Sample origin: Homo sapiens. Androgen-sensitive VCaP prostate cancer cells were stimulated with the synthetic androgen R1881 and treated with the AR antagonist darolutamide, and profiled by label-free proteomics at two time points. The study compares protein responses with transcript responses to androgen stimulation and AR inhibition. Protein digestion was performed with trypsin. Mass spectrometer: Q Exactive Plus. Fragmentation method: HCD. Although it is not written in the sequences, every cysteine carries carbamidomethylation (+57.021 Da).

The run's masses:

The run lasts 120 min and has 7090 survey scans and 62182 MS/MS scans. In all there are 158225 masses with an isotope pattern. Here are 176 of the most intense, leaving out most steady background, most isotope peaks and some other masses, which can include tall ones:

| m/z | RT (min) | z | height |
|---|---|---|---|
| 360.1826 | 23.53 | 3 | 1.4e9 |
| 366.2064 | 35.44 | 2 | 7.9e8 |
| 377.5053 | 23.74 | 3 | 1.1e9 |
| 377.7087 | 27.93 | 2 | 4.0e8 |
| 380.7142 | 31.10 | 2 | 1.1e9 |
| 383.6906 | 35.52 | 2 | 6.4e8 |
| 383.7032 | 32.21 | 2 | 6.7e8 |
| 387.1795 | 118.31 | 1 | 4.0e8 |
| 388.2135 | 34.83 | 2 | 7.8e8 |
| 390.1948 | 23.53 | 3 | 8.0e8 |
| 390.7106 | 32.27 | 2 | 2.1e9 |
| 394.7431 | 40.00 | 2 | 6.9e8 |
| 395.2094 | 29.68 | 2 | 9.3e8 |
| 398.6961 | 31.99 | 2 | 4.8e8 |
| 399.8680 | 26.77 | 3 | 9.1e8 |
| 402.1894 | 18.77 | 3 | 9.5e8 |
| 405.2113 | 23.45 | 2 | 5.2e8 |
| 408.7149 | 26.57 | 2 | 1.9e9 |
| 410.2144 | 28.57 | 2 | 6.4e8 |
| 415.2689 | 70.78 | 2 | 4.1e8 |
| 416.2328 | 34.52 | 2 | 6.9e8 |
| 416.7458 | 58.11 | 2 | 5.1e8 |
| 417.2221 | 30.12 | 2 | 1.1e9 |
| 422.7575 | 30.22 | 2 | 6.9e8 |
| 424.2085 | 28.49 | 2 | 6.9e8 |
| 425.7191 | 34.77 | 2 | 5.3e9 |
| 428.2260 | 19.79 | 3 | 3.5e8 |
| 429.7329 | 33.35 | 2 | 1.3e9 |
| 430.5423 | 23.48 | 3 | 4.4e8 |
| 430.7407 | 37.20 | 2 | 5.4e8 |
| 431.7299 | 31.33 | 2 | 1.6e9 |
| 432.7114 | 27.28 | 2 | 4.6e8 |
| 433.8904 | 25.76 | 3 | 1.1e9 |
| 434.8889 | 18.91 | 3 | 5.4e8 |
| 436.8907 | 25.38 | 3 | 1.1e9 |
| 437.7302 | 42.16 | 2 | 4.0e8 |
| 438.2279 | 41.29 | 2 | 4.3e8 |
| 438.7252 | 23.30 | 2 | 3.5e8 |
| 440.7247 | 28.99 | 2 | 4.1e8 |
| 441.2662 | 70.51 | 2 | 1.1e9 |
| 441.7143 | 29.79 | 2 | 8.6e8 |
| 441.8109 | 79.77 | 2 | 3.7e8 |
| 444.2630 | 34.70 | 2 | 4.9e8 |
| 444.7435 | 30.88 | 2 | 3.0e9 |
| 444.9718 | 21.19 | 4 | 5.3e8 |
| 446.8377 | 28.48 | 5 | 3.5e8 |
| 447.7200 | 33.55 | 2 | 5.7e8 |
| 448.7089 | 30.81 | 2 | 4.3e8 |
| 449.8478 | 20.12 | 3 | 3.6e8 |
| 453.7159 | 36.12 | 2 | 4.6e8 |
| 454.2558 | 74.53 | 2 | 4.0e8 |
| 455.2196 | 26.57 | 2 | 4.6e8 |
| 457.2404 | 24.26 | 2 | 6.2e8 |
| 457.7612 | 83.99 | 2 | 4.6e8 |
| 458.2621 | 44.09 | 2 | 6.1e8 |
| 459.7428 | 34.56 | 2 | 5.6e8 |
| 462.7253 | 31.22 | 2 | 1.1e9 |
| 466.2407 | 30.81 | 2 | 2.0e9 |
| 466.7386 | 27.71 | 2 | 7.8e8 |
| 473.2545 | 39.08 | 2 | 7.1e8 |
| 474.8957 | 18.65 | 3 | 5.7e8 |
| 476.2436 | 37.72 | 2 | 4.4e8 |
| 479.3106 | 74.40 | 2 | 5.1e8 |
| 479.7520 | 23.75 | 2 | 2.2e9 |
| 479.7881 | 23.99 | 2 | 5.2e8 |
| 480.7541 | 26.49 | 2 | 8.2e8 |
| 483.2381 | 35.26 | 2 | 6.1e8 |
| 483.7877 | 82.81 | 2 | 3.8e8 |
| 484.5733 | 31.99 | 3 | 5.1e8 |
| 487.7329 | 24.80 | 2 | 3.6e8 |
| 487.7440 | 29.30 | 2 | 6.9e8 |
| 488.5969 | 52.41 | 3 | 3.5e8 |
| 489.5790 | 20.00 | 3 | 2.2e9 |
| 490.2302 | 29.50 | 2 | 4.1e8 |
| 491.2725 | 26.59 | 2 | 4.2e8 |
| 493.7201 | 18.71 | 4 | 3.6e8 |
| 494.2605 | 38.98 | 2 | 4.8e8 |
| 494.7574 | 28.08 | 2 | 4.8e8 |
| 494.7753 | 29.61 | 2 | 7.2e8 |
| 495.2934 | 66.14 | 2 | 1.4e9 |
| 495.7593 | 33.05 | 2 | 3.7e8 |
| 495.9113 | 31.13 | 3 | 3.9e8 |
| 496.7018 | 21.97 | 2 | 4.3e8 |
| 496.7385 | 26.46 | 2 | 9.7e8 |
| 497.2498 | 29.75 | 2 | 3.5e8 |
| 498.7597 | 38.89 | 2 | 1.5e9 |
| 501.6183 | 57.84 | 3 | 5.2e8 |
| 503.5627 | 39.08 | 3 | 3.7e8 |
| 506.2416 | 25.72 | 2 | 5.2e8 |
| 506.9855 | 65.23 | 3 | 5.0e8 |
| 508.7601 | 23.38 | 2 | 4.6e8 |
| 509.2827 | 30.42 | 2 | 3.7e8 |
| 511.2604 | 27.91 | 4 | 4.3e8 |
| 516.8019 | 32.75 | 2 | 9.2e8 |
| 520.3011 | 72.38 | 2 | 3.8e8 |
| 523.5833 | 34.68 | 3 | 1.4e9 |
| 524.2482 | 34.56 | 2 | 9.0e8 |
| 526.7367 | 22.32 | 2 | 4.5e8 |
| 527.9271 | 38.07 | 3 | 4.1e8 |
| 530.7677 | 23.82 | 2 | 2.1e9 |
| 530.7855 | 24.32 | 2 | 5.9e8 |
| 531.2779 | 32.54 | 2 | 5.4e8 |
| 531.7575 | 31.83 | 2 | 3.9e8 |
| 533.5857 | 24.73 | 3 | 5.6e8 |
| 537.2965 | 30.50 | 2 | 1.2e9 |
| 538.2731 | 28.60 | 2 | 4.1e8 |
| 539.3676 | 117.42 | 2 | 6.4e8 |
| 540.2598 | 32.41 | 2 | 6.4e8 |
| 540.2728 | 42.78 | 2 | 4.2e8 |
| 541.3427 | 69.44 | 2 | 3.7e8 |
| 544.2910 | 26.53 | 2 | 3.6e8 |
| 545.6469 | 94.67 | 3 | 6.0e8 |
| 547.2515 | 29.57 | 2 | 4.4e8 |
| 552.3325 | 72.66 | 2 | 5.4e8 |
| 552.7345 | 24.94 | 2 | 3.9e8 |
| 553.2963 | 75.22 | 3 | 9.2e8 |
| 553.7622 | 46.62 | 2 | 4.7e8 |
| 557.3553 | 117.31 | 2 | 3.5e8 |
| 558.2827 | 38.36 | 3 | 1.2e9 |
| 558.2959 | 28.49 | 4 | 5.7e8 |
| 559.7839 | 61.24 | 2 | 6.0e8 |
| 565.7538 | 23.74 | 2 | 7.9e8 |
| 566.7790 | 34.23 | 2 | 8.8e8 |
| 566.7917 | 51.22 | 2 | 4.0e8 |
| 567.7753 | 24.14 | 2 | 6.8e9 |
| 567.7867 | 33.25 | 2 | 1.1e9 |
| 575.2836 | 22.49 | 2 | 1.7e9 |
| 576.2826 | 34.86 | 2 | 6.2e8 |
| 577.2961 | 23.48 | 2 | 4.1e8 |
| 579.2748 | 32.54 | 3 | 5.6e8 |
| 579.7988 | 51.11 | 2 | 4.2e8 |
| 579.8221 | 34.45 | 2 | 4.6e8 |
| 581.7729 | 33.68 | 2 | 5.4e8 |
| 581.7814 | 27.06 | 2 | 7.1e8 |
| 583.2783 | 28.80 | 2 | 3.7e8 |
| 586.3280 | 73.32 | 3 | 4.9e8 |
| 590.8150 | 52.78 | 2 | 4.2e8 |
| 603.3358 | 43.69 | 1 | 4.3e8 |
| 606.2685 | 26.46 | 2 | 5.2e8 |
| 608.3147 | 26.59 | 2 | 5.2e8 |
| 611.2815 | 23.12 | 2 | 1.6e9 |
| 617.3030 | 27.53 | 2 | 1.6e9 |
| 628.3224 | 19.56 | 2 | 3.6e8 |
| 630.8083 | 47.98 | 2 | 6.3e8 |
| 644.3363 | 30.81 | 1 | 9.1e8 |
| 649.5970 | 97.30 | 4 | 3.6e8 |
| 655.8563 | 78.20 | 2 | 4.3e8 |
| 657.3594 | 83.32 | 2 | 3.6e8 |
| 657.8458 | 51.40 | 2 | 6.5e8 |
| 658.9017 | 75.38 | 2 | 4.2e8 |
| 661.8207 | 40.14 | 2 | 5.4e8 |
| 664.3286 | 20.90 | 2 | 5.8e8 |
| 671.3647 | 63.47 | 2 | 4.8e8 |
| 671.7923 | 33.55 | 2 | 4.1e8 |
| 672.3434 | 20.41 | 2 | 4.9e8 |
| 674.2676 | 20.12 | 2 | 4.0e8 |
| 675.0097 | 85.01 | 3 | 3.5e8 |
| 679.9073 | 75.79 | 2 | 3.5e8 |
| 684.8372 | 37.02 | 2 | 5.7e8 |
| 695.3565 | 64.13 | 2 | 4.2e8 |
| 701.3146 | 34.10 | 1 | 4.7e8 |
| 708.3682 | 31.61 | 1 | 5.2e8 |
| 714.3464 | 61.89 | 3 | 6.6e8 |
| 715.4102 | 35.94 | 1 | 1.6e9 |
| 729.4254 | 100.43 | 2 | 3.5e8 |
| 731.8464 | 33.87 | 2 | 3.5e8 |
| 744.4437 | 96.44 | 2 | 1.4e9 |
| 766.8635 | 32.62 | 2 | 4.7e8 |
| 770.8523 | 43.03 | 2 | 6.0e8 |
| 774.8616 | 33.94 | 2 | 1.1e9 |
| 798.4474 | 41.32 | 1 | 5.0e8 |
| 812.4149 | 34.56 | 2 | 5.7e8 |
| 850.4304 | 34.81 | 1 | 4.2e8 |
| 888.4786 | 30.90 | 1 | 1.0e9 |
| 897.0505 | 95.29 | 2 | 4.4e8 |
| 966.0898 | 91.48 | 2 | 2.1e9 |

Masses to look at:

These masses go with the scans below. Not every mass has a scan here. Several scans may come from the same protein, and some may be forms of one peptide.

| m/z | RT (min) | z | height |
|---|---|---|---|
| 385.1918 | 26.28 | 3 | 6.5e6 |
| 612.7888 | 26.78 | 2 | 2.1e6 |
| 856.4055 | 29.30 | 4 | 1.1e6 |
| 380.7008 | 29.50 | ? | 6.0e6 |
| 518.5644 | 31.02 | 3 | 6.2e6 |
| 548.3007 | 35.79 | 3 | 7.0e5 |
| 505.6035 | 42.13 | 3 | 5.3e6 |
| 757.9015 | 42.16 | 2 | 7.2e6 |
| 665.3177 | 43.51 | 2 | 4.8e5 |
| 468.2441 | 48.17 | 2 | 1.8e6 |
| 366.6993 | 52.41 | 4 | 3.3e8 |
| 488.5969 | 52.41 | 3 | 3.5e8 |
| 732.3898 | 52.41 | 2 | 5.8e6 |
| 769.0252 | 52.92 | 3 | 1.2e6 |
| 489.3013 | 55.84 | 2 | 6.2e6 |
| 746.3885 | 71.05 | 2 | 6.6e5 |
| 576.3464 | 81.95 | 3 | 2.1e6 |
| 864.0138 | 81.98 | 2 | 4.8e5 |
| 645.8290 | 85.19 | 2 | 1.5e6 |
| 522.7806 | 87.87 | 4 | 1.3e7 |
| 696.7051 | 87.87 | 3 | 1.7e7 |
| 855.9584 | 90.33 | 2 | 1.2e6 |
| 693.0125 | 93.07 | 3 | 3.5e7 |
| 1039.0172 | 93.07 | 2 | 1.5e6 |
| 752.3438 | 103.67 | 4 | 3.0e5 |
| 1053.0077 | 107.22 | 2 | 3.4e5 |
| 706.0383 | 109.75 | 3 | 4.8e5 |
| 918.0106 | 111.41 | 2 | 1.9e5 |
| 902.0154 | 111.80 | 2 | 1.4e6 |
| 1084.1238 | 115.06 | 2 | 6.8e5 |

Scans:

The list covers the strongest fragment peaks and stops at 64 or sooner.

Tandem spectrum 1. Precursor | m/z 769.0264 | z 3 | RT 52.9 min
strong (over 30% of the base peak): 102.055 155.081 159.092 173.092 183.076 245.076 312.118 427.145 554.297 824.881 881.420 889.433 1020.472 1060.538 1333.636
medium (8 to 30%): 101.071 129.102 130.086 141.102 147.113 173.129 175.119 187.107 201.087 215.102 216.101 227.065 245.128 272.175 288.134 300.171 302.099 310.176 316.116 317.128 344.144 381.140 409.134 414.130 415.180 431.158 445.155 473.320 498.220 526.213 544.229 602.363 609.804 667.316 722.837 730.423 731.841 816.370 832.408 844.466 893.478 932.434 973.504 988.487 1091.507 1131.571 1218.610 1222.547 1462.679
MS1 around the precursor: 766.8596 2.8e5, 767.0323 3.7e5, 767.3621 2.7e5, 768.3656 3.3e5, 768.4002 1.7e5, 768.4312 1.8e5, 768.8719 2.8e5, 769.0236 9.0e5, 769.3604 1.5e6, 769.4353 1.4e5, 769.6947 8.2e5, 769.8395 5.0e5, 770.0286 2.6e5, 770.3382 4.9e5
Matches:
#1 EAEDVIWEDSASENQEGLRK, probability 0.99
Protein: Ribonuclease H2 subunit A (RNASEH2A, O75792)
Fragment matches:
  101.07 Q immonium
  102.06 a1
  129.10 y1-H2O
  130.09 y1-NH3
  147.11 y1
  159.09 W immonium
  173.09 a2
  183.08 b2-H2O
  187.11 int(DV-CO)
  201.09 b2
  215.10 int(DV)
  227.07 int(ED-H2O)
  245.08 int(ED)
  272.18 int(IW-CO)
  300.17 int(IW)
  312.12 b3-H2O
  316.12 int(AED)
  344.14 int(EDV)
  415.18 int(AEDV)
  427.15 b4-H2O
  431.16 int(WED)
  445.16 b4
  473.32 y4
  526.21 b5-H2O
  544.23 b5
  602.36 y5
  609.80 y11^2
  667.32 y12^2
  722.84 y13-H2O^2
  730.42 y6
  731.84 y13^2
  816.37 y14-NH3^2
  824.88 y14^2
  844.47 y7
  881.42 y15^2
  973.50 y8
  988.49 y17^2
  1060.54 y9
  1131.57 y10
  1218.61 y11
  1333.64 y12
  1462.68 y13

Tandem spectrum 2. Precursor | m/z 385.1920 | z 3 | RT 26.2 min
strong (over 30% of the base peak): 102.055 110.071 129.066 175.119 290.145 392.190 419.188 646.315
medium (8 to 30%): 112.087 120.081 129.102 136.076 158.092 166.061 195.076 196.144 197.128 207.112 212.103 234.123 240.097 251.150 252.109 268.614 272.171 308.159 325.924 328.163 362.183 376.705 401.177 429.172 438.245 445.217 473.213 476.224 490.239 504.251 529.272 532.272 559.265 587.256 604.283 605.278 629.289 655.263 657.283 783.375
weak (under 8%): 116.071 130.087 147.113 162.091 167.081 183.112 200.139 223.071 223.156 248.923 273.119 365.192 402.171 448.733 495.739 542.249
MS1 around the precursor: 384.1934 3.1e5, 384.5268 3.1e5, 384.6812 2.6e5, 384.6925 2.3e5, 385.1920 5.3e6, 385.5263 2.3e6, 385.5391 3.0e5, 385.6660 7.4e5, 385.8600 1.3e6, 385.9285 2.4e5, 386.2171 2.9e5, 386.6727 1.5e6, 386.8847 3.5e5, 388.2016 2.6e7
Matches:
#1 EQIHNLEDR, probability 0.99
Protein: Golgin subfamily A member 4 (GOLGA4, Q13439)
Fragment matches:
  102.06 a1
  110.07 H immonium
  112.09 R-NH3 immonium
  158.09 y1-NH3
  175.12 y1
  223.16 int(IH-CO)
  240.10 b2-H2O
  251.15 int(IH)
  252.11 int(HN)
  273.12 y2-NH3
  290.15 y2
  365.19 int(IHN)
  392.19 y6^2
  401.18 y3-H2O
  419.19 y3
  448.73 y7^2
  490.24 b4-H2O
  504.25 y8-NH3^2
  532.27 y4
  604.28 b5-H2O
  629.29 y5-NH3
  646.32 y5
  783.38 y6

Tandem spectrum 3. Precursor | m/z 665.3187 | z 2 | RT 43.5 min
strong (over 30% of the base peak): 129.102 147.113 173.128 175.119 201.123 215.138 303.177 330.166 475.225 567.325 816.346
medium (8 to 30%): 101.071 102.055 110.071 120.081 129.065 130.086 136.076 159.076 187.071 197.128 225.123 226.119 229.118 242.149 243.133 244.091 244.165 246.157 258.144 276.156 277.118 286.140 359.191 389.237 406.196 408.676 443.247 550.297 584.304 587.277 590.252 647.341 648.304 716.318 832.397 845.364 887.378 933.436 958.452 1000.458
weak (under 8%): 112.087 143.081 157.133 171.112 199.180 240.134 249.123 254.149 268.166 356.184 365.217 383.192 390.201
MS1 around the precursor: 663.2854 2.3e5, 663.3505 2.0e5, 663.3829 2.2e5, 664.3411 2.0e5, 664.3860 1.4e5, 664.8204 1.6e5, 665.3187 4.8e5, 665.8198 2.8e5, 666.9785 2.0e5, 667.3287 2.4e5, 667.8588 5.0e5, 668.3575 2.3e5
Matches:
#1 SLELAPEN(+0.98)GDQR, probability 0.99
Protein: Isoform 2 of Uncharacterized protein ZSWIM9 (ZSWIM9, Q86XI8-2)
Fragment matches:
  101.07 Q immonium
  102.06 E immonium
  112.09 R-NH3 immonium
  173.13 a2
  175.12 y1
  201.12 b2
  303.18 y2
  330.17 b3
  408.68 y7^2
  443.25 b4
  475.23 y4
  590.25 y5
  816.35 y7
  887.38 y8

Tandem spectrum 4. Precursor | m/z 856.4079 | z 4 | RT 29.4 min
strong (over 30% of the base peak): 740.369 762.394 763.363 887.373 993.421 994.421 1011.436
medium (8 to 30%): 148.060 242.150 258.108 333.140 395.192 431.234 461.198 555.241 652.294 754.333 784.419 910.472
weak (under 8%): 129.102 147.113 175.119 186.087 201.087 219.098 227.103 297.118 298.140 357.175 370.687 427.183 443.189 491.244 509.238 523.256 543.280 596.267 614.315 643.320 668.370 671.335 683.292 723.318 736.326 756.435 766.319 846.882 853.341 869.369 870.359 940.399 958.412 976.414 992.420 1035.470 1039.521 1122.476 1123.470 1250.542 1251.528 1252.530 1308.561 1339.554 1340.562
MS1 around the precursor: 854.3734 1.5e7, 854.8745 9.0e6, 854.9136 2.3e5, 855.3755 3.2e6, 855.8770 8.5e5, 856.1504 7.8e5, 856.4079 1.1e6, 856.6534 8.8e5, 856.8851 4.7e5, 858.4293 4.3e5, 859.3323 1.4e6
Matches: unknown

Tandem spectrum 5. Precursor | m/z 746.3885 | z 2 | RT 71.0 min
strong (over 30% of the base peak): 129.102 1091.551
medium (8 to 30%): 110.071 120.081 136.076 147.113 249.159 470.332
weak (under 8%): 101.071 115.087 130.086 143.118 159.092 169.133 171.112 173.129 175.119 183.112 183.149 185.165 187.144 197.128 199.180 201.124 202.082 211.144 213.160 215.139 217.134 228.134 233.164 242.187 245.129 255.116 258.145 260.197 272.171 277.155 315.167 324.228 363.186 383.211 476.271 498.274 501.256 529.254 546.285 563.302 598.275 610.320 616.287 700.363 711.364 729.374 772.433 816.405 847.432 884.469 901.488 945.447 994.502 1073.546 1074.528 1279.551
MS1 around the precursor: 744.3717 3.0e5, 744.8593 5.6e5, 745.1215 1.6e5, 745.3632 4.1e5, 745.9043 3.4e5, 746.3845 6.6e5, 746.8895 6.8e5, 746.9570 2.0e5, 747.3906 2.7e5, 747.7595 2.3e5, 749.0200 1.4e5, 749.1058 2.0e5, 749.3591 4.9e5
Matches:
#1 (+27.99)-MIKPFFHSLSEK, probability 0.85
Protein: Thioredoxin (TXN, P10599)
Fragment matches:
  110.07 H immonium
  120.08 F immonium
  129.10 y1-H2O
  130.09 y1-NH3
  147.11 y1
  245.13 a2
  255.12 b2-H2O
  258.15 y2-H2O
  363.19 y3
  383.21 b3-H2O
  476.27 y4
  498.27 b4
  529.25 int(PFFH)
  546.29 y9^2
  563.30 y5
  610.32 y10^2
  616.29 int(PFFHS)
  700.36 y6
  729.37 int(PFFHSL)
  847.43 y7
  994.50 y8
  1073.55 y9-H2O
  1074.53 y9-NH3
  1091.55 y9

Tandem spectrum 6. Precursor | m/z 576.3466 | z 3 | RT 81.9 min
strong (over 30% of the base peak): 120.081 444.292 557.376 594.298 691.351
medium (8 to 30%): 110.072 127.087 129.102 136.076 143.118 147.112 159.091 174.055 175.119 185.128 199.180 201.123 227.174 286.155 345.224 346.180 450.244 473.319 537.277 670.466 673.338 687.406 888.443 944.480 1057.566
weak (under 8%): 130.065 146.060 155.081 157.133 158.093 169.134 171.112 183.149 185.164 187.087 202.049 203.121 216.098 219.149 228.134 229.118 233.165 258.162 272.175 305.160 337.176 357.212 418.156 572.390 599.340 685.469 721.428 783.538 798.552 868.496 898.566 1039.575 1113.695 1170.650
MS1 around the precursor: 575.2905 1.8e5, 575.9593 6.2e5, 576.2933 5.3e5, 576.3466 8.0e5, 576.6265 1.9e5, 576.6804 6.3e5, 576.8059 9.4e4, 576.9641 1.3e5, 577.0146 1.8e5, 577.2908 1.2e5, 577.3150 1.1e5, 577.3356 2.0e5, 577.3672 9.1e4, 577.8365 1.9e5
Matches:
#1 KVWINTSDIILVGLR, probability 0.99
Protein: Eukaryotic translation initiation factor 1A, X-chromosomal (EIF1AX, P47813) (or a close relative)
Fragment matches:
  158.09 y1-NH3
  159.09 W immonium
  175.12 y1
  345.22 y3
  418.16 int(NTSD)
  444.29 y4
  557.38 y5
  670.47 y6
  783.54 y7
  898.57 y8
  944.48 b8
  1057.57 b9
  1170.65 b10

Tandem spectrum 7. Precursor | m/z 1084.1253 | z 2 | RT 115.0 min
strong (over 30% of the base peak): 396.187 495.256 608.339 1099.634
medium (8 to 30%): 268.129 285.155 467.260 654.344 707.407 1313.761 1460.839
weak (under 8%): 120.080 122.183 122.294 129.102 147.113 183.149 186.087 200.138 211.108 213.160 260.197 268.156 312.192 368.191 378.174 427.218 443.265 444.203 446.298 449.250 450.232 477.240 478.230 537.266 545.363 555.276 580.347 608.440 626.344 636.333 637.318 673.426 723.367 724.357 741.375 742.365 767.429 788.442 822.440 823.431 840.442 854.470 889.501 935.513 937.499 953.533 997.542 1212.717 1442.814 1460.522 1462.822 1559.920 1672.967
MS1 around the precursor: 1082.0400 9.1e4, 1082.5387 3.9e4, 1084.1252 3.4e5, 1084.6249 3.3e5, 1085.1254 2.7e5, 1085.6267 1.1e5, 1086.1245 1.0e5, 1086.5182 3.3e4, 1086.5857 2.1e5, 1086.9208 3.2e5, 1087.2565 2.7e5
Matches:
#1 LN(-17.03)GQVLVFTLPLTDQVSVIK, probability 0.55
#2 LNGQ(-17.03)VLVFTLPLTDQVSVIK, probability 0.15
The peaks do not settle the modification site.
Protein: Splicing factor 3A subunit 1 (SF3A1, Q15459), if the peptide is right
Fragment matches, assuming the first:
  120.08 F immonium
  129.10 y1-H2O
  147.11 y1
  186.09 int(GQ)
  211.11 b2
  213.16 int(VL)
  260.20 y2
  268.13 b3
  285.16 int(GQV)
  312.19 int(TLP)
  368.19 a4
  378.17 b4-H2O
  396.19 b4
  427.22 int(PLTD)
  446.30 y4
  467.26 a5
  477.24 b5-H2O
  478.23 b5-NH3
  495.26 b5
  545.36 y5
  555.28 int(PLTDQ)
  580.35 a6
  608.34 b6
  654.34 int(PLTDQV)
  673.43 y6
  707.41 b7
  788.44 y7
  854.47 b8
  889.50 y8
  937.50 b9-H2O
  1099.63 y10
  1212.72 y11
  1313.76 y12
  1442.81 y13-H2O
  1460.84 y13
  1559.92 y14
  1672.97 y15

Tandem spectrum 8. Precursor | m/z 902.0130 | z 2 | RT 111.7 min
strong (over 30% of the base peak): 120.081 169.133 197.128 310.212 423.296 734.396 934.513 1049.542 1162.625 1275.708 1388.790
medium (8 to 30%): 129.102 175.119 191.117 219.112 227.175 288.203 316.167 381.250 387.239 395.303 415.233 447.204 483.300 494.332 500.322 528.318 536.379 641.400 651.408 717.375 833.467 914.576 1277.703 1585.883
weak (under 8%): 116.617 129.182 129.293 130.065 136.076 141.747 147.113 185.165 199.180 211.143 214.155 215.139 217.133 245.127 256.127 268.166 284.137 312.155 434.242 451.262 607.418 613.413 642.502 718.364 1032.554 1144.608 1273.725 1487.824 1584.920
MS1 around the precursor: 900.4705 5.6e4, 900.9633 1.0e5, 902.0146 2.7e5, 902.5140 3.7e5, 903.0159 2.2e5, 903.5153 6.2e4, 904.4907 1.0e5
Matches:
#1 AFPVLLLDTVPWYLR, probability 0.99
Protein: GPI-anchor transamidase component PIGT (PIGT, Q969N2)
Fragment matches:
  120.08 F immonium
  136.08 Y immonium
  169.13 int(PV-CO)
  175.12 y1
  191.12 a2
  197.13 int(PV)
  199.18 int(LL-CO)
  217.13 int(FP-CO)
  219.11 b2
  227.18 int(LL)
  245.13 int(FP)
  284.14 int(PW)
  288.20 y2
  310.21 int(PVL)
  316.17 b3
  387.24 a4
  415.23 b4
  423.30 int(PVLL)
  434.24 y3-NH3
  447.20 int(PWY)
  451.26 y3
  500.32 a5
  528.32 b5
  536.38 int(PVLLL)
  641.40 b6
  651.41 int(PVLLLD)
  717.38 y5-NH3
  734.40 y5
  833.47 y6
  934.51 y7
  1049.54 y8
  1144.61 y9-H2O
  1162.63 y9
  1275.71 y10
  1388.79 y11
  1584.92 y13

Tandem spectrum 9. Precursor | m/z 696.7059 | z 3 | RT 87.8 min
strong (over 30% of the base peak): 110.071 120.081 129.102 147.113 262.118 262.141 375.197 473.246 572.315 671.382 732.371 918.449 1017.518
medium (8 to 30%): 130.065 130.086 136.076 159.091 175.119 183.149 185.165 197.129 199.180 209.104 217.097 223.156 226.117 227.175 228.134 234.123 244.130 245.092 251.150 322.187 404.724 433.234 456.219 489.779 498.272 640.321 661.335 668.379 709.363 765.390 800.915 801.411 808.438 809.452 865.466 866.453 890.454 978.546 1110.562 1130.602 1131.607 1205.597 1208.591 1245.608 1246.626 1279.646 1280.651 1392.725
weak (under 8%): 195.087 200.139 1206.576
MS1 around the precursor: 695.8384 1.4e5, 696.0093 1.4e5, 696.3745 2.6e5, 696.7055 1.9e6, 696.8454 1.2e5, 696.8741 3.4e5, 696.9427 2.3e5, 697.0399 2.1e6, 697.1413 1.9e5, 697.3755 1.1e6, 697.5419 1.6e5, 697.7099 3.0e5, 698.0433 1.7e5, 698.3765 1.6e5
Matches:
#1 FNLLAHLADDLGHVVPNSR, probability 0.99
Protein: Large ribosomal subunit protein mL50 (MRPL50, Q8N5N7)
Fragment matches:
  110.07 H immonium
  120.08 F immonium
  175.12 y1
  195.09 int(GH)
  197.13 int(VP)
  199.18 int(LL-CO)
  200.14 int(NL-CO)
  209.10 int(AH)
  223.16 int(HL-CO)
  227.18 int(LL)
  228.13 int(NL)
  234.12 a2
  245.09 b2-NH3
  251.15 int(HL)
  262.12 b2
  322.19 int(LAH)
  375.20 b3
  404.72 y7^2
  433.23 y8^2
  456.22 y4-NH3
  473.25 y4
  489.78 y9^2
  498.27 b9^2
  572.32 y5
  640.32 y12^2
  671.38 y6
  709.36 b13^2
  765.39 y14^2
  800.92 y15^2
  801.41 y15^2 13C
  808.44 y7
  809.45 b7
  865.47 y8
  978.55 y9
  1110.56 b10
  1208.59 y11
  1279.65 y12
  1280.65 b12
  1392.73 y13

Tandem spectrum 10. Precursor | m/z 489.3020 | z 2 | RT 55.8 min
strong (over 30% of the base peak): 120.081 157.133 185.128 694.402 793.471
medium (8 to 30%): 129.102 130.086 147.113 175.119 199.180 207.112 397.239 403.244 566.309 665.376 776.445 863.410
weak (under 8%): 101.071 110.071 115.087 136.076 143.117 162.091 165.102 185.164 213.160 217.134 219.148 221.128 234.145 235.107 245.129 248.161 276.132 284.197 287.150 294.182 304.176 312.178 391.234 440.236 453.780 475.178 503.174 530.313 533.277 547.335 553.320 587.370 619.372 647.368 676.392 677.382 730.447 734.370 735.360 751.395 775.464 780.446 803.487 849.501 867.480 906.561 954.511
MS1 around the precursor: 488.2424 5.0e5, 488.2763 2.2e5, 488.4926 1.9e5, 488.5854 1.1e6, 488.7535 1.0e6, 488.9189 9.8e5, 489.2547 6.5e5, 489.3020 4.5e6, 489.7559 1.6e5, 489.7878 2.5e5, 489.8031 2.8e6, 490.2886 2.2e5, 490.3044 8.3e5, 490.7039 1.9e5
Matches:
#1 AIVFRPFK, probability 0.99
Protein: DNA-directed RNA polymerase II subunit RPB7 (POLR2G, P62487)
Fragment matches:
  120.08 F immonium
  129.10 y1-H2O
  130.09 y1-NH3
  147.11 y1
  157.13 a2
  185.13 b2
  185.16 int(IV-CO)
  213.16 int(IV)
  217.13 int(PF-CO)
  245.13 int(PF)
  284.20 b3
  294.18 y2
  304.18 int(FR)
  391.23 y3
  397.24 y6^2
  403.24 int(VFR)
  453.78 y7^2
  530.31 y4-NH3
  547.34 y4
  587.37 b5
  677.38 y5-NH3
  694.40 y5
  776.45 y6-NH3
  793.47 y6
  906.56 y7
Likely co-fragmented peptide: SFFQSSNLIQHR, 3+, precursor 488.58. Ions: y1 175.12, b2 235.11, y2 312.18, y3 440.24, y4 553.32, y6 780.45, y7 867.48, y8 954.51

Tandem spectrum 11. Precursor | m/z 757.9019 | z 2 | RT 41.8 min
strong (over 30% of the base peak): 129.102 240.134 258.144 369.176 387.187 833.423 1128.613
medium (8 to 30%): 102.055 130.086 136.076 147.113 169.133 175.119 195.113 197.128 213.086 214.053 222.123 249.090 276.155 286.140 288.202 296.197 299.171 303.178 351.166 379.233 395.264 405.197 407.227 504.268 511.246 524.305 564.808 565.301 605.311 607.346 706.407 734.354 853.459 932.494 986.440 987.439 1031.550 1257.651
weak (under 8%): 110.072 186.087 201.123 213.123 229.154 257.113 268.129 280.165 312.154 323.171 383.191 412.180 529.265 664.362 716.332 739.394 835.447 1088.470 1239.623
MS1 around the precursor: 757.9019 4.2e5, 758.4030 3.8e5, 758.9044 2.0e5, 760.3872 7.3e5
Matches:
#1 EKEPVVVETVEEK, probability 0.99
Protein: Large ribosomal subunit protein mL50 (MRPL50, Q8N5N7)
Fragment matches:
  102.06 a1
  129.10 y1-H2O
  130.09 y1-NH3
  147.11 y1
  169.13 int(PV-CO)
  197.13 int(PV)
  201.12 int(TV)
  240.13 b2-H2O
  258.14 b2
  276.16 y2
  296.20 int(PVV)
  369.18 b3-H2O
  387.19 b3
  395.26 int(PVVV)
  405.20 y3
  504.27 y4
  524.31 int(PVVVE)
  564.81 y10^2
  565.30 b5-H2O
  605.31 y5
  664.36 b6-H2O
  734.35 y6
  833.42 y7
  932.49 y8
  1031.55 y9
  1128.61 y10
  1257.65 y11

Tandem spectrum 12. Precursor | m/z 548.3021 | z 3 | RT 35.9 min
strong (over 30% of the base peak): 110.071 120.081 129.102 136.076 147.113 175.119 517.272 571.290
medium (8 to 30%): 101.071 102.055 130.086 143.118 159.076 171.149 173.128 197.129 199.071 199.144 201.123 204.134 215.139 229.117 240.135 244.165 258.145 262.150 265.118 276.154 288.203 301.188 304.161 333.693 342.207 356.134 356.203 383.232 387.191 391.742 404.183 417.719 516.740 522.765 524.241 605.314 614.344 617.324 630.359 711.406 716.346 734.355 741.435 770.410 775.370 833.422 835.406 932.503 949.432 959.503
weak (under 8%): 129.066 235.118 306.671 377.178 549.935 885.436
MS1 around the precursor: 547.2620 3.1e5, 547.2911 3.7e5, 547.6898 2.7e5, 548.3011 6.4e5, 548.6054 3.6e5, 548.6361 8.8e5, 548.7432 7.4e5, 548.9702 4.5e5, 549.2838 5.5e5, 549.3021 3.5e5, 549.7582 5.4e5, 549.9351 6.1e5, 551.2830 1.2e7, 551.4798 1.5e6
Compared with scan 11, the neutral mass is about 128.10 Da heavier. The peaks in common include that scan's y1, y2, y5, y6, y7 and y8.
Matches:
#1 KEKEPVVVETVEEK, probability 0.99
Protein: Large ribosomal subunit protein mL50 (MRPL50, Q8N5N7)
Fragment matches:
  102.06 E immonium
  129.10 y1-H2O
  130.09 y1-NH3
  147.11 y1
  240.14 b2-H2O
  258.15 b2
  276.15 y2
  306.67 b5^2
  356.20 b6^2
  387.19 y3-H2O
  605.31 y5
  711.41 b6
  716.35 y6-H2O
  734.36 y6
  833.42 y7
  932.50 y8

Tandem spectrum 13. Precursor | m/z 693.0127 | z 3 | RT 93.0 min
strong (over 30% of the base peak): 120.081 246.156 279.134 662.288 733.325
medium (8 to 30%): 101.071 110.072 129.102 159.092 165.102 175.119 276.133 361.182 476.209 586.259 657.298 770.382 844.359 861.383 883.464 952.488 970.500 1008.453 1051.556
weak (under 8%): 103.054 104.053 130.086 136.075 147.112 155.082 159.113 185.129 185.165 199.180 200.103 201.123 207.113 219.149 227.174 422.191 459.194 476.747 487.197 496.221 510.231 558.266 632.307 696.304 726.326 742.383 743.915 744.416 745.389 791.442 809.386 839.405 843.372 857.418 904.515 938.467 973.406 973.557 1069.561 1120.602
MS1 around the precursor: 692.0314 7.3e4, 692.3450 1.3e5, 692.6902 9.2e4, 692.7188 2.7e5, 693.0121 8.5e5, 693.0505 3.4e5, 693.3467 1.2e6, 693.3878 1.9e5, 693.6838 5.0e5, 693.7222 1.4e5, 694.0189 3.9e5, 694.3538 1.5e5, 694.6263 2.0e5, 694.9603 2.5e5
Matches:
#1 FSDHVALLSVFQAWDDAR, probability 0.99
Protein: ATP-dependent RNA helicase A (DHX9, Q08211)
Fragment matches:
  101.07 Q immonium
  110.07 H immonium
  120.08 F immonium
  159.09 W immonium
  175.12 y1
  185.13 int(AL)
  199.18 int(LL-CO)
  200.10 int(QA)
  201.12 int(LS)
  207.11 a2
  227.17 int(LL)
  246.16 y2
  276.13 int(FQ)
  361.18 y3
  422.19 y7-H2O^2
  476.21 y4
  476.75 b9-H2O^2
  487.20 b4
  496.22 y8-NH3^2
  558.27 a5
  586.26 b5
  657.30 b6
  662.29 y5
  733.33 y6
  742.38 a7
  770.38 b7
  843.37 y7-H2O
  844.36 y7-NH3
  861.38 y7
  883.46 b8
  952.49 b9-H2O
  970.50 b9
  1008.45 y8
  1051.56 b10-H2O
  1069.56 b10

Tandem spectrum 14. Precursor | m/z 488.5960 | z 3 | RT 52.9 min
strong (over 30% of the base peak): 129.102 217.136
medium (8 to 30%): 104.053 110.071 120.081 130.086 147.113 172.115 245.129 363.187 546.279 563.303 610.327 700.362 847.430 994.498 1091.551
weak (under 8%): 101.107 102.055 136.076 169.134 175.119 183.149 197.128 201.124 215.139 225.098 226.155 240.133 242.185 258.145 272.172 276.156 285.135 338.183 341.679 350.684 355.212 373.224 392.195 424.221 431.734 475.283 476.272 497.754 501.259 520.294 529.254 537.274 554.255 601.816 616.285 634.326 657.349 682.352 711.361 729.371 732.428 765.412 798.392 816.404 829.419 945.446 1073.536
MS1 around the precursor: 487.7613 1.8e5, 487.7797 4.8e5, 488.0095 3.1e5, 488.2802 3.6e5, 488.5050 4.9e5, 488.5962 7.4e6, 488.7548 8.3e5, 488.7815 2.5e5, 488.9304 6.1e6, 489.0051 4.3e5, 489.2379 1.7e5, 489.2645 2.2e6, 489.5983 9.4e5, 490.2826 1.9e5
Relative to scan 5, the neutral mass is about 28.00 Da lighter. Shared peaks include scan 5's y4, y5, y6, y7, y8, y9, y9^2 and y10^2.
Matches:
#1 MIKPFFHSLSEK, probability 0.99
Protein: Thioredoxin (TXN, P10599)
Fragment matches:
  101.11 K immonium
  102.06 E immonium
  104.05 M immonium
  110.07 H immonium
  120.08 F immonium
  129.10 y1-H2O
  130.09 y1-NH3
  147.11 y1
  201.12 int(SL)
  217.14 a2
  225.10 int(HS)
  226.16 int(KP)
  242.19 int(IK)
  245.13 b2
  258.15 y2-H2O
  276.16 y2
  285.14 int(FH)
  338.18 int(HSL)
  341.68 y6-H2O^2
  350.68 y6^2
  355.21 b3-H2O
  363.19 y3
  373.22 b3
  392.20 int(PFF)
  424.22 y7^2
  476.27 y4
  497.75 y8^2
  520.29 int(KPFF)
  529.25 int(PFFH)
  537.27 y9-H2O^2
  546.28 y9^2
  563.30 y5
  601.82 y10-NH3^2
  610.33 y10^2
  616.29 int(PFFHS)
  682.35 y6-H2O
  700.36 y6
  729.37 int(PFFHSL)
  829.42 y7-H2O
  847.43 y7
  994.50 y8
  1073.54 y9-H2O
  1091.55 y9

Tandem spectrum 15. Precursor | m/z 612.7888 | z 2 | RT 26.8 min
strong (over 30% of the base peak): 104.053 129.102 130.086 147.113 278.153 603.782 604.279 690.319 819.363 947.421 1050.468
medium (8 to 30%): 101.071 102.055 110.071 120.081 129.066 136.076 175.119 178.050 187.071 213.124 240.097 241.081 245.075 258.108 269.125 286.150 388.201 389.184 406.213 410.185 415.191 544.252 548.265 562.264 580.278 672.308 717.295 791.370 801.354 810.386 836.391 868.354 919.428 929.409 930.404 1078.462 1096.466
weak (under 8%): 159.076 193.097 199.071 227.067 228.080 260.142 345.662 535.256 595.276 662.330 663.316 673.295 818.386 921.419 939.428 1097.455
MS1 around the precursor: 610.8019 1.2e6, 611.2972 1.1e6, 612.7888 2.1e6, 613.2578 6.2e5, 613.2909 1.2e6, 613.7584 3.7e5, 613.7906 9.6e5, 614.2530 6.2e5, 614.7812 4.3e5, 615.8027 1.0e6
Matches:
#1 EREFQEQMK, probability 0.99
Protein: Golgin subfamily A member 4 (GOLGA4, Q13439)
Fragment matches:
  101.07 Q immonium
  102.06 a1
  104.05 M immonium
  120.08 F immonium
  129.10 y1-H2O
  130.09 y1-NH3
  147.11 y1
  240.10 int(QE-H2O)
  258.11 int(QE)
  260.14 y2-H2O
  269.13 b2-NH3
  278.15 y2
  286.15 b2
  345.66 b5^2
  388.20 y3-H2O
  389.18 y3-NH3
  406.21 y3
  410.19 b6^2
  415.19 b3
  535.26 y4
  544.25 b4-H2O
  548.27 y8^2
  562.26 b4
  603.78 precursor-H2O^2
  604.28 precursor-NH3^2
  662.33 a5
  663.32 y5
  672.31 b5-H2O
  673.30 b5-NH3
  690.32 b5
  791.37 a6
  801.35 b6-H2O
  810.39 y6
  819.36 b6
  919.43 a7
  921.42 y7-H2O
  929.41 b7-H2O
  930.40 b7-NH3
  939.43 y7
  947.42 b7
  1050.47 a8
  1078.46 b8

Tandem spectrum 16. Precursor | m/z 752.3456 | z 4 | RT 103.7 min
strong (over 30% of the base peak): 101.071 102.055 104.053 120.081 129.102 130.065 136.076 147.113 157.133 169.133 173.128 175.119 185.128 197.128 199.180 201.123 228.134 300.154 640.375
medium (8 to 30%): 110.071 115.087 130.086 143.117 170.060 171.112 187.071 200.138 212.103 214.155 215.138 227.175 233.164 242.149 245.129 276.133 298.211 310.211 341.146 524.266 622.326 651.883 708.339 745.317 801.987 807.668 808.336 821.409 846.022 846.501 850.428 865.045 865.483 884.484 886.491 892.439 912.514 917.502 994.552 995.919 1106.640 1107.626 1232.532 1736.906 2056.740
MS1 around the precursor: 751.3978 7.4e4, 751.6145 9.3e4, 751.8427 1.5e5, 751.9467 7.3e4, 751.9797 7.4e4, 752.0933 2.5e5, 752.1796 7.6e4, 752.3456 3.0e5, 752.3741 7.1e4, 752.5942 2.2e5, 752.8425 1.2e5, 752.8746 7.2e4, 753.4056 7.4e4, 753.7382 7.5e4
Matches: no reliable match

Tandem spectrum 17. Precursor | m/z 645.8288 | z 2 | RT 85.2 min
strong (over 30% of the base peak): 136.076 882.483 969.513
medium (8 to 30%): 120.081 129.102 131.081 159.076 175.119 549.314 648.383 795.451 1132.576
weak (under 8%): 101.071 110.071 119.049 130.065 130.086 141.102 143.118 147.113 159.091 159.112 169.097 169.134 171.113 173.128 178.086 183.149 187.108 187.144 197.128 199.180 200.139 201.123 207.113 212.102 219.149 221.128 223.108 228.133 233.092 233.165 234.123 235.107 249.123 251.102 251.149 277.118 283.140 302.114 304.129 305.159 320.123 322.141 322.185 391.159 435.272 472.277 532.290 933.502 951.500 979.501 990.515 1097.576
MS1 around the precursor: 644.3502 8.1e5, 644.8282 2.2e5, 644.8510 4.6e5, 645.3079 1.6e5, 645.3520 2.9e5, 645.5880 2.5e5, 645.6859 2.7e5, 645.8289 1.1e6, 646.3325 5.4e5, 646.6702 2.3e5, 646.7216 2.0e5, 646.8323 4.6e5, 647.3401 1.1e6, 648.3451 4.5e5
Matches:
#1 SAYSSFVNLFR, probability 0.99
Protein: 1-phosphatidylinositol 3-phosphate 5-kinase (PIKFYVE, Q9Y2I7)
Fragment matches:
  120.08 F immonium
  131.08 a2
  136.08 Y immonium
  159.08 b2
  175.12 y1
  200.14 int(NL-CO)
  207.11 int(AY-CO)
  223.11 int(YS-CO)
  228.13 int(NL)
  233.09 int(YS-H2O)
  235.11 int(AY)
  251.10 int(YS)
  304.13 b3-H2O
  305.16 y2-NH3
  322.14 b3
  322.19 y2
  391.16 b4-H2O
  435.27 y3
  532.29 y4-NH3
  549.31 y4
  648.38 y5
  795.45 y6
  882.48 y7
  951.50 y8-H2O
  969.51 y8
  1132.58 y9

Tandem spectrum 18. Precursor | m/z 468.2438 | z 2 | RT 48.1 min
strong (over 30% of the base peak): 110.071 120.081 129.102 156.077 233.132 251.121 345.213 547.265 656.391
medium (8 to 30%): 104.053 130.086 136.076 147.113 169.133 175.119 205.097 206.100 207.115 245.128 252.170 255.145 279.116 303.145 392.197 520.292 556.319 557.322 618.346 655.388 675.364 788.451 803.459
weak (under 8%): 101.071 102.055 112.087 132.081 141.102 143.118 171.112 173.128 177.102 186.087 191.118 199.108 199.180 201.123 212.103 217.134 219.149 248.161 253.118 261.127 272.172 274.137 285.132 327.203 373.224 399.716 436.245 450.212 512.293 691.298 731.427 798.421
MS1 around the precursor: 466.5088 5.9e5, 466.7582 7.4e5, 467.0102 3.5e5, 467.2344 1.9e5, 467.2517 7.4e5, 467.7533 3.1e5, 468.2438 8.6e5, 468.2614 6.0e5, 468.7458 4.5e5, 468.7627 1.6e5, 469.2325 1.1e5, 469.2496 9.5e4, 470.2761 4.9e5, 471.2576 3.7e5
Matches:
#1 M(+15.99)IKPFFH, probability 0.99
Protein: Thioredoxin (TXN, P10599)
Fragment matches:
  104.05 M immonium
  110.07 H immonium
  120.08 F immonium
  156.08 y1
  233.13 a2
  261.13 b2
  274.14 y4^2
  285.13 y2-H2O
  303.15 y2
  373.22 int(KPF)
  392.20 int(PFF)
  436.25 precursor-CH4SO^2
  450.21 y3
  520.29 int(KPFF)
  547.27 y4
  675.36 y5
  788.45 y6

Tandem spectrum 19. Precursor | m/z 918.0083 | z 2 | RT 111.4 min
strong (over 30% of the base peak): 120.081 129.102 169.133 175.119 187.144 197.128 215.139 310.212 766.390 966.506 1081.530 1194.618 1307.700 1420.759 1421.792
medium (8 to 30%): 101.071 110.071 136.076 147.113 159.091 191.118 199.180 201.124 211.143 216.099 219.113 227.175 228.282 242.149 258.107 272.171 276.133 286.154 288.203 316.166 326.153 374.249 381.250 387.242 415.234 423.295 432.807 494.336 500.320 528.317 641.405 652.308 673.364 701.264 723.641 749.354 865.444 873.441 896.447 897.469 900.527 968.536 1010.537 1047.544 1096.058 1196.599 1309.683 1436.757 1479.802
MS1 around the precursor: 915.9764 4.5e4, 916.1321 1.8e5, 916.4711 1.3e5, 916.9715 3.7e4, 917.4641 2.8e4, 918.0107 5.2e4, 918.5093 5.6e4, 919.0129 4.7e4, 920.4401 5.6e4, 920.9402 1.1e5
Compared with scan 8, the neutral mass is about 31.99 Da heavier. Recurring here: that scan's b2, b3, b4, b5, b6, y1 and y2. Shifted by that mass: scan 8's y5 to 766.39, y7 to 966.51, y8 to 1081.53, y9 to 1194.62, y10 to 1307.70.
Matches:
#1 AFPVLLLDTVPW(+31.99)YLR, probability 0.85
Protein: GPI-anchor transamidase component PIGT (PIGT, Q969N2)
Fragment matches:
  120.08 F immonium
  136.08 Y immonium
  159.09 W immonium
  169.13 int(PV-CO)
  175.12 y1
  191.12 a2
  197.13 int(PV)
  199.18 int(LL-CO)
  201.12 int(TV)
  219.11 b2
  227.18 int(LL)
  288.20 y2
  310.21 int(PVL)
  316.17 b3
  387.24 a4
  415.23 b4
  423.30 int(PVLL)
  500.32 a5
  528.32 b5
  641.41 b6
  652.31 y4-NH3
  749.35 y5-NH3
  766.39 y5
  966.51 y7
  1081.53 y8
  1194.62 y9
  1307.70 y10

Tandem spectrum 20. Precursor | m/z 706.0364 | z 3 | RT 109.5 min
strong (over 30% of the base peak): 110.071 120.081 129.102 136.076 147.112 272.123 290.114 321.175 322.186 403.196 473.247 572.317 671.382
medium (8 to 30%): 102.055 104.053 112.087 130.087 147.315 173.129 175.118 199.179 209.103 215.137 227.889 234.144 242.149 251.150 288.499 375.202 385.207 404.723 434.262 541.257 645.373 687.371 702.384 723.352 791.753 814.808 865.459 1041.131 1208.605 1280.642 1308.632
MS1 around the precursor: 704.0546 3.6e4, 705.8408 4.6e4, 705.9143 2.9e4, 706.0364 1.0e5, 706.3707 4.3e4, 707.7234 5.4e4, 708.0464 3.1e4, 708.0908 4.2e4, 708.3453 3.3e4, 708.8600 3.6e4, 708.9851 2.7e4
Compared with scan 9, the neutral mass is about 27.99 Da heavier. Recurring here: scan 9's y1, y4, y5, y6, y7^2, y8 and y11. Moved by the same mass, divided by the ion's charge: scan 9's b2 to 290.11, b3 to 403.20, b13^2 to 723.35.
Matches:
#1 (+27.99)-FNLLAHLADDLGHVVPNSR, probability 0.90
Protein: Large ribosomal subunit protein mL50 (MRPL50, Q8N5N7)
Fragment matches:
  110.07 H immonium
  112.09 R-NH3 immonium
  120.08 F immonium
  175.12 y1
  209.10 int(AH)
  251.15 int(HL)
  290.11 b2
  322.19 int(LAH)
  375.20 a3
  403.20 b3
  404.72 y7^2
  473.25 y4
  572.32 y5
  671.38 y6
  723.35 b13^2
  865.46 y8
  1208.61 y11

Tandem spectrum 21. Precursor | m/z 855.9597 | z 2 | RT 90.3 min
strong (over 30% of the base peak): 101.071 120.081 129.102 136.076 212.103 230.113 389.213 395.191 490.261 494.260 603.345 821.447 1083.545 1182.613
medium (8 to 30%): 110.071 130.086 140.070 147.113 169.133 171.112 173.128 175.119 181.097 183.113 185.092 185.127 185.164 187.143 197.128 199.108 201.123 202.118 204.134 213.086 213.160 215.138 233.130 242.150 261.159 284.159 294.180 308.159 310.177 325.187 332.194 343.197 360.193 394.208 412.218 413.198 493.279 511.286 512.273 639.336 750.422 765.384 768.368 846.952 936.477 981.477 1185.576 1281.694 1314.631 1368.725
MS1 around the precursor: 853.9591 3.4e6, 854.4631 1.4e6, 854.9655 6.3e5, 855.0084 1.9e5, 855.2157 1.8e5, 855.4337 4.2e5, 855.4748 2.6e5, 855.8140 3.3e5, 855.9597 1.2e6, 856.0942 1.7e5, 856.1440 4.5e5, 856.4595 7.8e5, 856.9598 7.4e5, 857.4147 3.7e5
Matches:
#1 QTLSVVFDAFITGQGK, probability 0.99
Protein: GPI-anchor transamidase component PIGT (PIGT, Q969N2)
Fragment matches:
  101.07 a1
  120.08 F immonium
  129.10 y1-H2O
  130.09 y1-NH3
  147.11 y1
  173.13 int(LS-CO)
  183.11 int(LS-H2O)
  187.14 int(TL-CO)
  197.13 int(TL-H2O)
  201.12 int(LS)
  202.12 a2
  204.13 y2
  212.10 b2-H2O
  213.09 b2-NH3
  215.14 int(TL)
  230.11 b2
  261.16 int(FI)
  325.19 b3-H2O
  332.19 y3
  343.20 b3
  389.21 y4
  412.22 b4-H2O
  413.20 b4-NH3
  490.26 y5
  511.29 b5-H2O
  512.27 b5-NH3
  603.35 y6
  821.45 y8
  846.95 precursor-H2O^2
  936.48 y9
  1083.55 y10
  1182.61 y11
  1368.73 y13

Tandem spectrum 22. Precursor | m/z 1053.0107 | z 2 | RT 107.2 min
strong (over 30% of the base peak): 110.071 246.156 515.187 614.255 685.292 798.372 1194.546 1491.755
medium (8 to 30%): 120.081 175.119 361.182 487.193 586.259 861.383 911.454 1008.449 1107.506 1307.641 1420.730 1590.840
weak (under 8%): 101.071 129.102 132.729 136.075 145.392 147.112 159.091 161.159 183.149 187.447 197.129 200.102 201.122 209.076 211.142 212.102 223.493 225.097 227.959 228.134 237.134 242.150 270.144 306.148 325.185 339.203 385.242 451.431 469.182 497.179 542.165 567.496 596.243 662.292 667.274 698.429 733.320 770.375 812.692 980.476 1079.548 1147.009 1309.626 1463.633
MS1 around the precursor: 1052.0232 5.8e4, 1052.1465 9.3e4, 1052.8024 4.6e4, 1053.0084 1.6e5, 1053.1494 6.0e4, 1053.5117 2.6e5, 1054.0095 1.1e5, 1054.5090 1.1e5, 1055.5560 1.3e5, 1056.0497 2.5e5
Relative to scan 13, this peptide measures about 27.99 Da heavier. Recurring here: scan 13's y1, y2, y3, y5, y6, y7 and y8. Moved by the same mass: that scan's b4 to 515.19, b5 to 614.26, b6 to 685.29, b7 to 798.37, b8 to 911.45.
Matches:
#1 (+27.99)-FSDHVALLSVFQAWDDAR, probability 0.90
Protein: ATP-dependent RNA helicase A (DHX9, Q08211)
Fragment matches:
  101.07 Q immonium
  110.07 H immonium
  120.08 F immonium
  159.09 W immonium
  175.12 y1
  200.10 int(QA)
  201.12 int(LS)
  237.13 int(HV)
  246.16 y2
  361.18 y3
  385.24 int(ALLS)
  487.19 a4
  497.18 b4-H2O
  515.19 b4
  586.26 a5
  596.24 b5-H2O
  614.26 b5
  662.29 y5
  667.27 b6-H2O
  685.29 b6
  733.32 y6
  798.37 b7
  861.38 y7
  911.45 b8
  980.48 b9-H2O
  1008.45 y8
  1079.55 b10-H2O
  1107.51 y9
  1194.55 y10
  1307.64 y11
  1420.73 y12
  1491.76 y13
  1590.84 y14

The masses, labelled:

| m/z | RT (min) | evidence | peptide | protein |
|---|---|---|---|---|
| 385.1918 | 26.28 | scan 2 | EQIHNLEDR | GOLGA4 |
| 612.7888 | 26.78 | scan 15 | EREFQEQMK | GOLGA4 |
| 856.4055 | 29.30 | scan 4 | unknown | - |
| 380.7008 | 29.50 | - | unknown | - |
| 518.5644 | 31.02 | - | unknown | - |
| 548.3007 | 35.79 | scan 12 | KEKEPVVVETVEEK | MRPL50 |
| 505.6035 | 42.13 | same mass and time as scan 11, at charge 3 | EKEPVVVETVEEK | MRPL50 |
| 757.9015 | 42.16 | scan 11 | EKEPVVVETVEEK | MRPL50 |
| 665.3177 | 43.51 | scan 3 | SLELAPEN(+0.98)GDQR | ZSWIM9 |
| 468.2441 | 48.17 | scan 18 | M(+15.99)IKPFFH | TXN |
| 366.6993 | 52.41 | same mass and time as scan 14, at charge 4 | MIKPFFHSLSEK | TXN |
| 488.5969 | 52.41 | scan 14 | MIKPFFHSLSEK | TXN |
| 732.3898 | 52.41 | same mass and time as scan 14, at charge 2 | MIKPFFHSLSEK | TXN |
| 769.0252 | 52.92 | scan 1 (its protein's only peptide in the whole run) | EAEDVIWEDSASENQEGLRK | RNASEH2A (rests on one peptide) |
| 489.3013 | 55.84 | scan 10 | AIVFRPFK | POLR2G |
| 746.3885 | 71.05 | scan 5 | (+27.99)-MIKPFFHSLSEK | TXN |
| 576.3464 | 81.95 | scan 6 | KVWINTSDIILVGLR | EIF1AX (or a close relative) |
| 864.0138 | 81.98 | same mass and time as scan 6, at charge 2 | KVWINTSDIILVGLR | EIF1AX (or a close relative) |
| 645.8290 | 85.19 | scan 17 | SAYSSFVNLFR | PIKFYVE |
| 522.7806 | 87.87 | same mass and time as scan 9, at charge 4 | FNLLAHLADDLGHVVPNSR | MRPL50 |
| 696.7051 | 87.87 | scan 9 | FNLLAHLADDLGHVVPNSR | MRPL50 |
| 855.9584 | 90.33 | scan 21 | QTLSVVFDAFITGQGK | PIGT |
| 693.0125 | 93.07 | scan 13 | FSDHVALLSVFQAWDDAR | DHX9 |
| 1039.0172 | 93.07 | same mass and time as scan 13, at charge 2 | FSDHVALLSVFQAWDDAR | DHX9 |
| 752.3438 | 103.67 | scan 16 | unknown | - |
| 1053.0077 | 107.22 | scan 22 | (+27.99)-FSDHVALLSVFQAWDDAR | DHX9 |
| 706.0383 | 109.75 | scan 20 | (+27.99)-FNLLAHLADDLGHVVPNSR | MRPL50 |
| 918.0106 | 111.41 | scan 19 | AFPVLLLDTVPW(+31.99)YLR | PIGT |
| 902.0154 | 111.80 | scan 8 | AFPVLLLDTVPWYLR | PIGT |
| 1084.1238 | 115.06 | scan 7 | LN(-17.03)GQVLVFTLPLTDQVSVIK (uncertain) | SF3A1, if the peptide is right |

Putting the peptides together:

- Scans 2 and 15: 2 peptides of Golgin subfamily A member 4 (GOLGA4, Q13439). These scans cover residues 504-512 and 2131-2139 of its 2230 residues.
- Scans 5, 14 and 18: 2 peptides of Thioredoxin (TXN, P10599). These scans cover residues 37-48 of its 105 residues.
- Scans 8, 19 and 21: 2 peptides of GPI-anchor transamidase component PIGT (PIGT, Q969N2). These scans cover residues 240-255 and 380-394 of its 578 residues.
- Scans 9, 11, 12 and 20: 3 peptides of Large ribosomal subunit protein mL50 (MRPL50, Q8N5N7). These scans cover residues 32-45 and 98-116 of its 158 residues.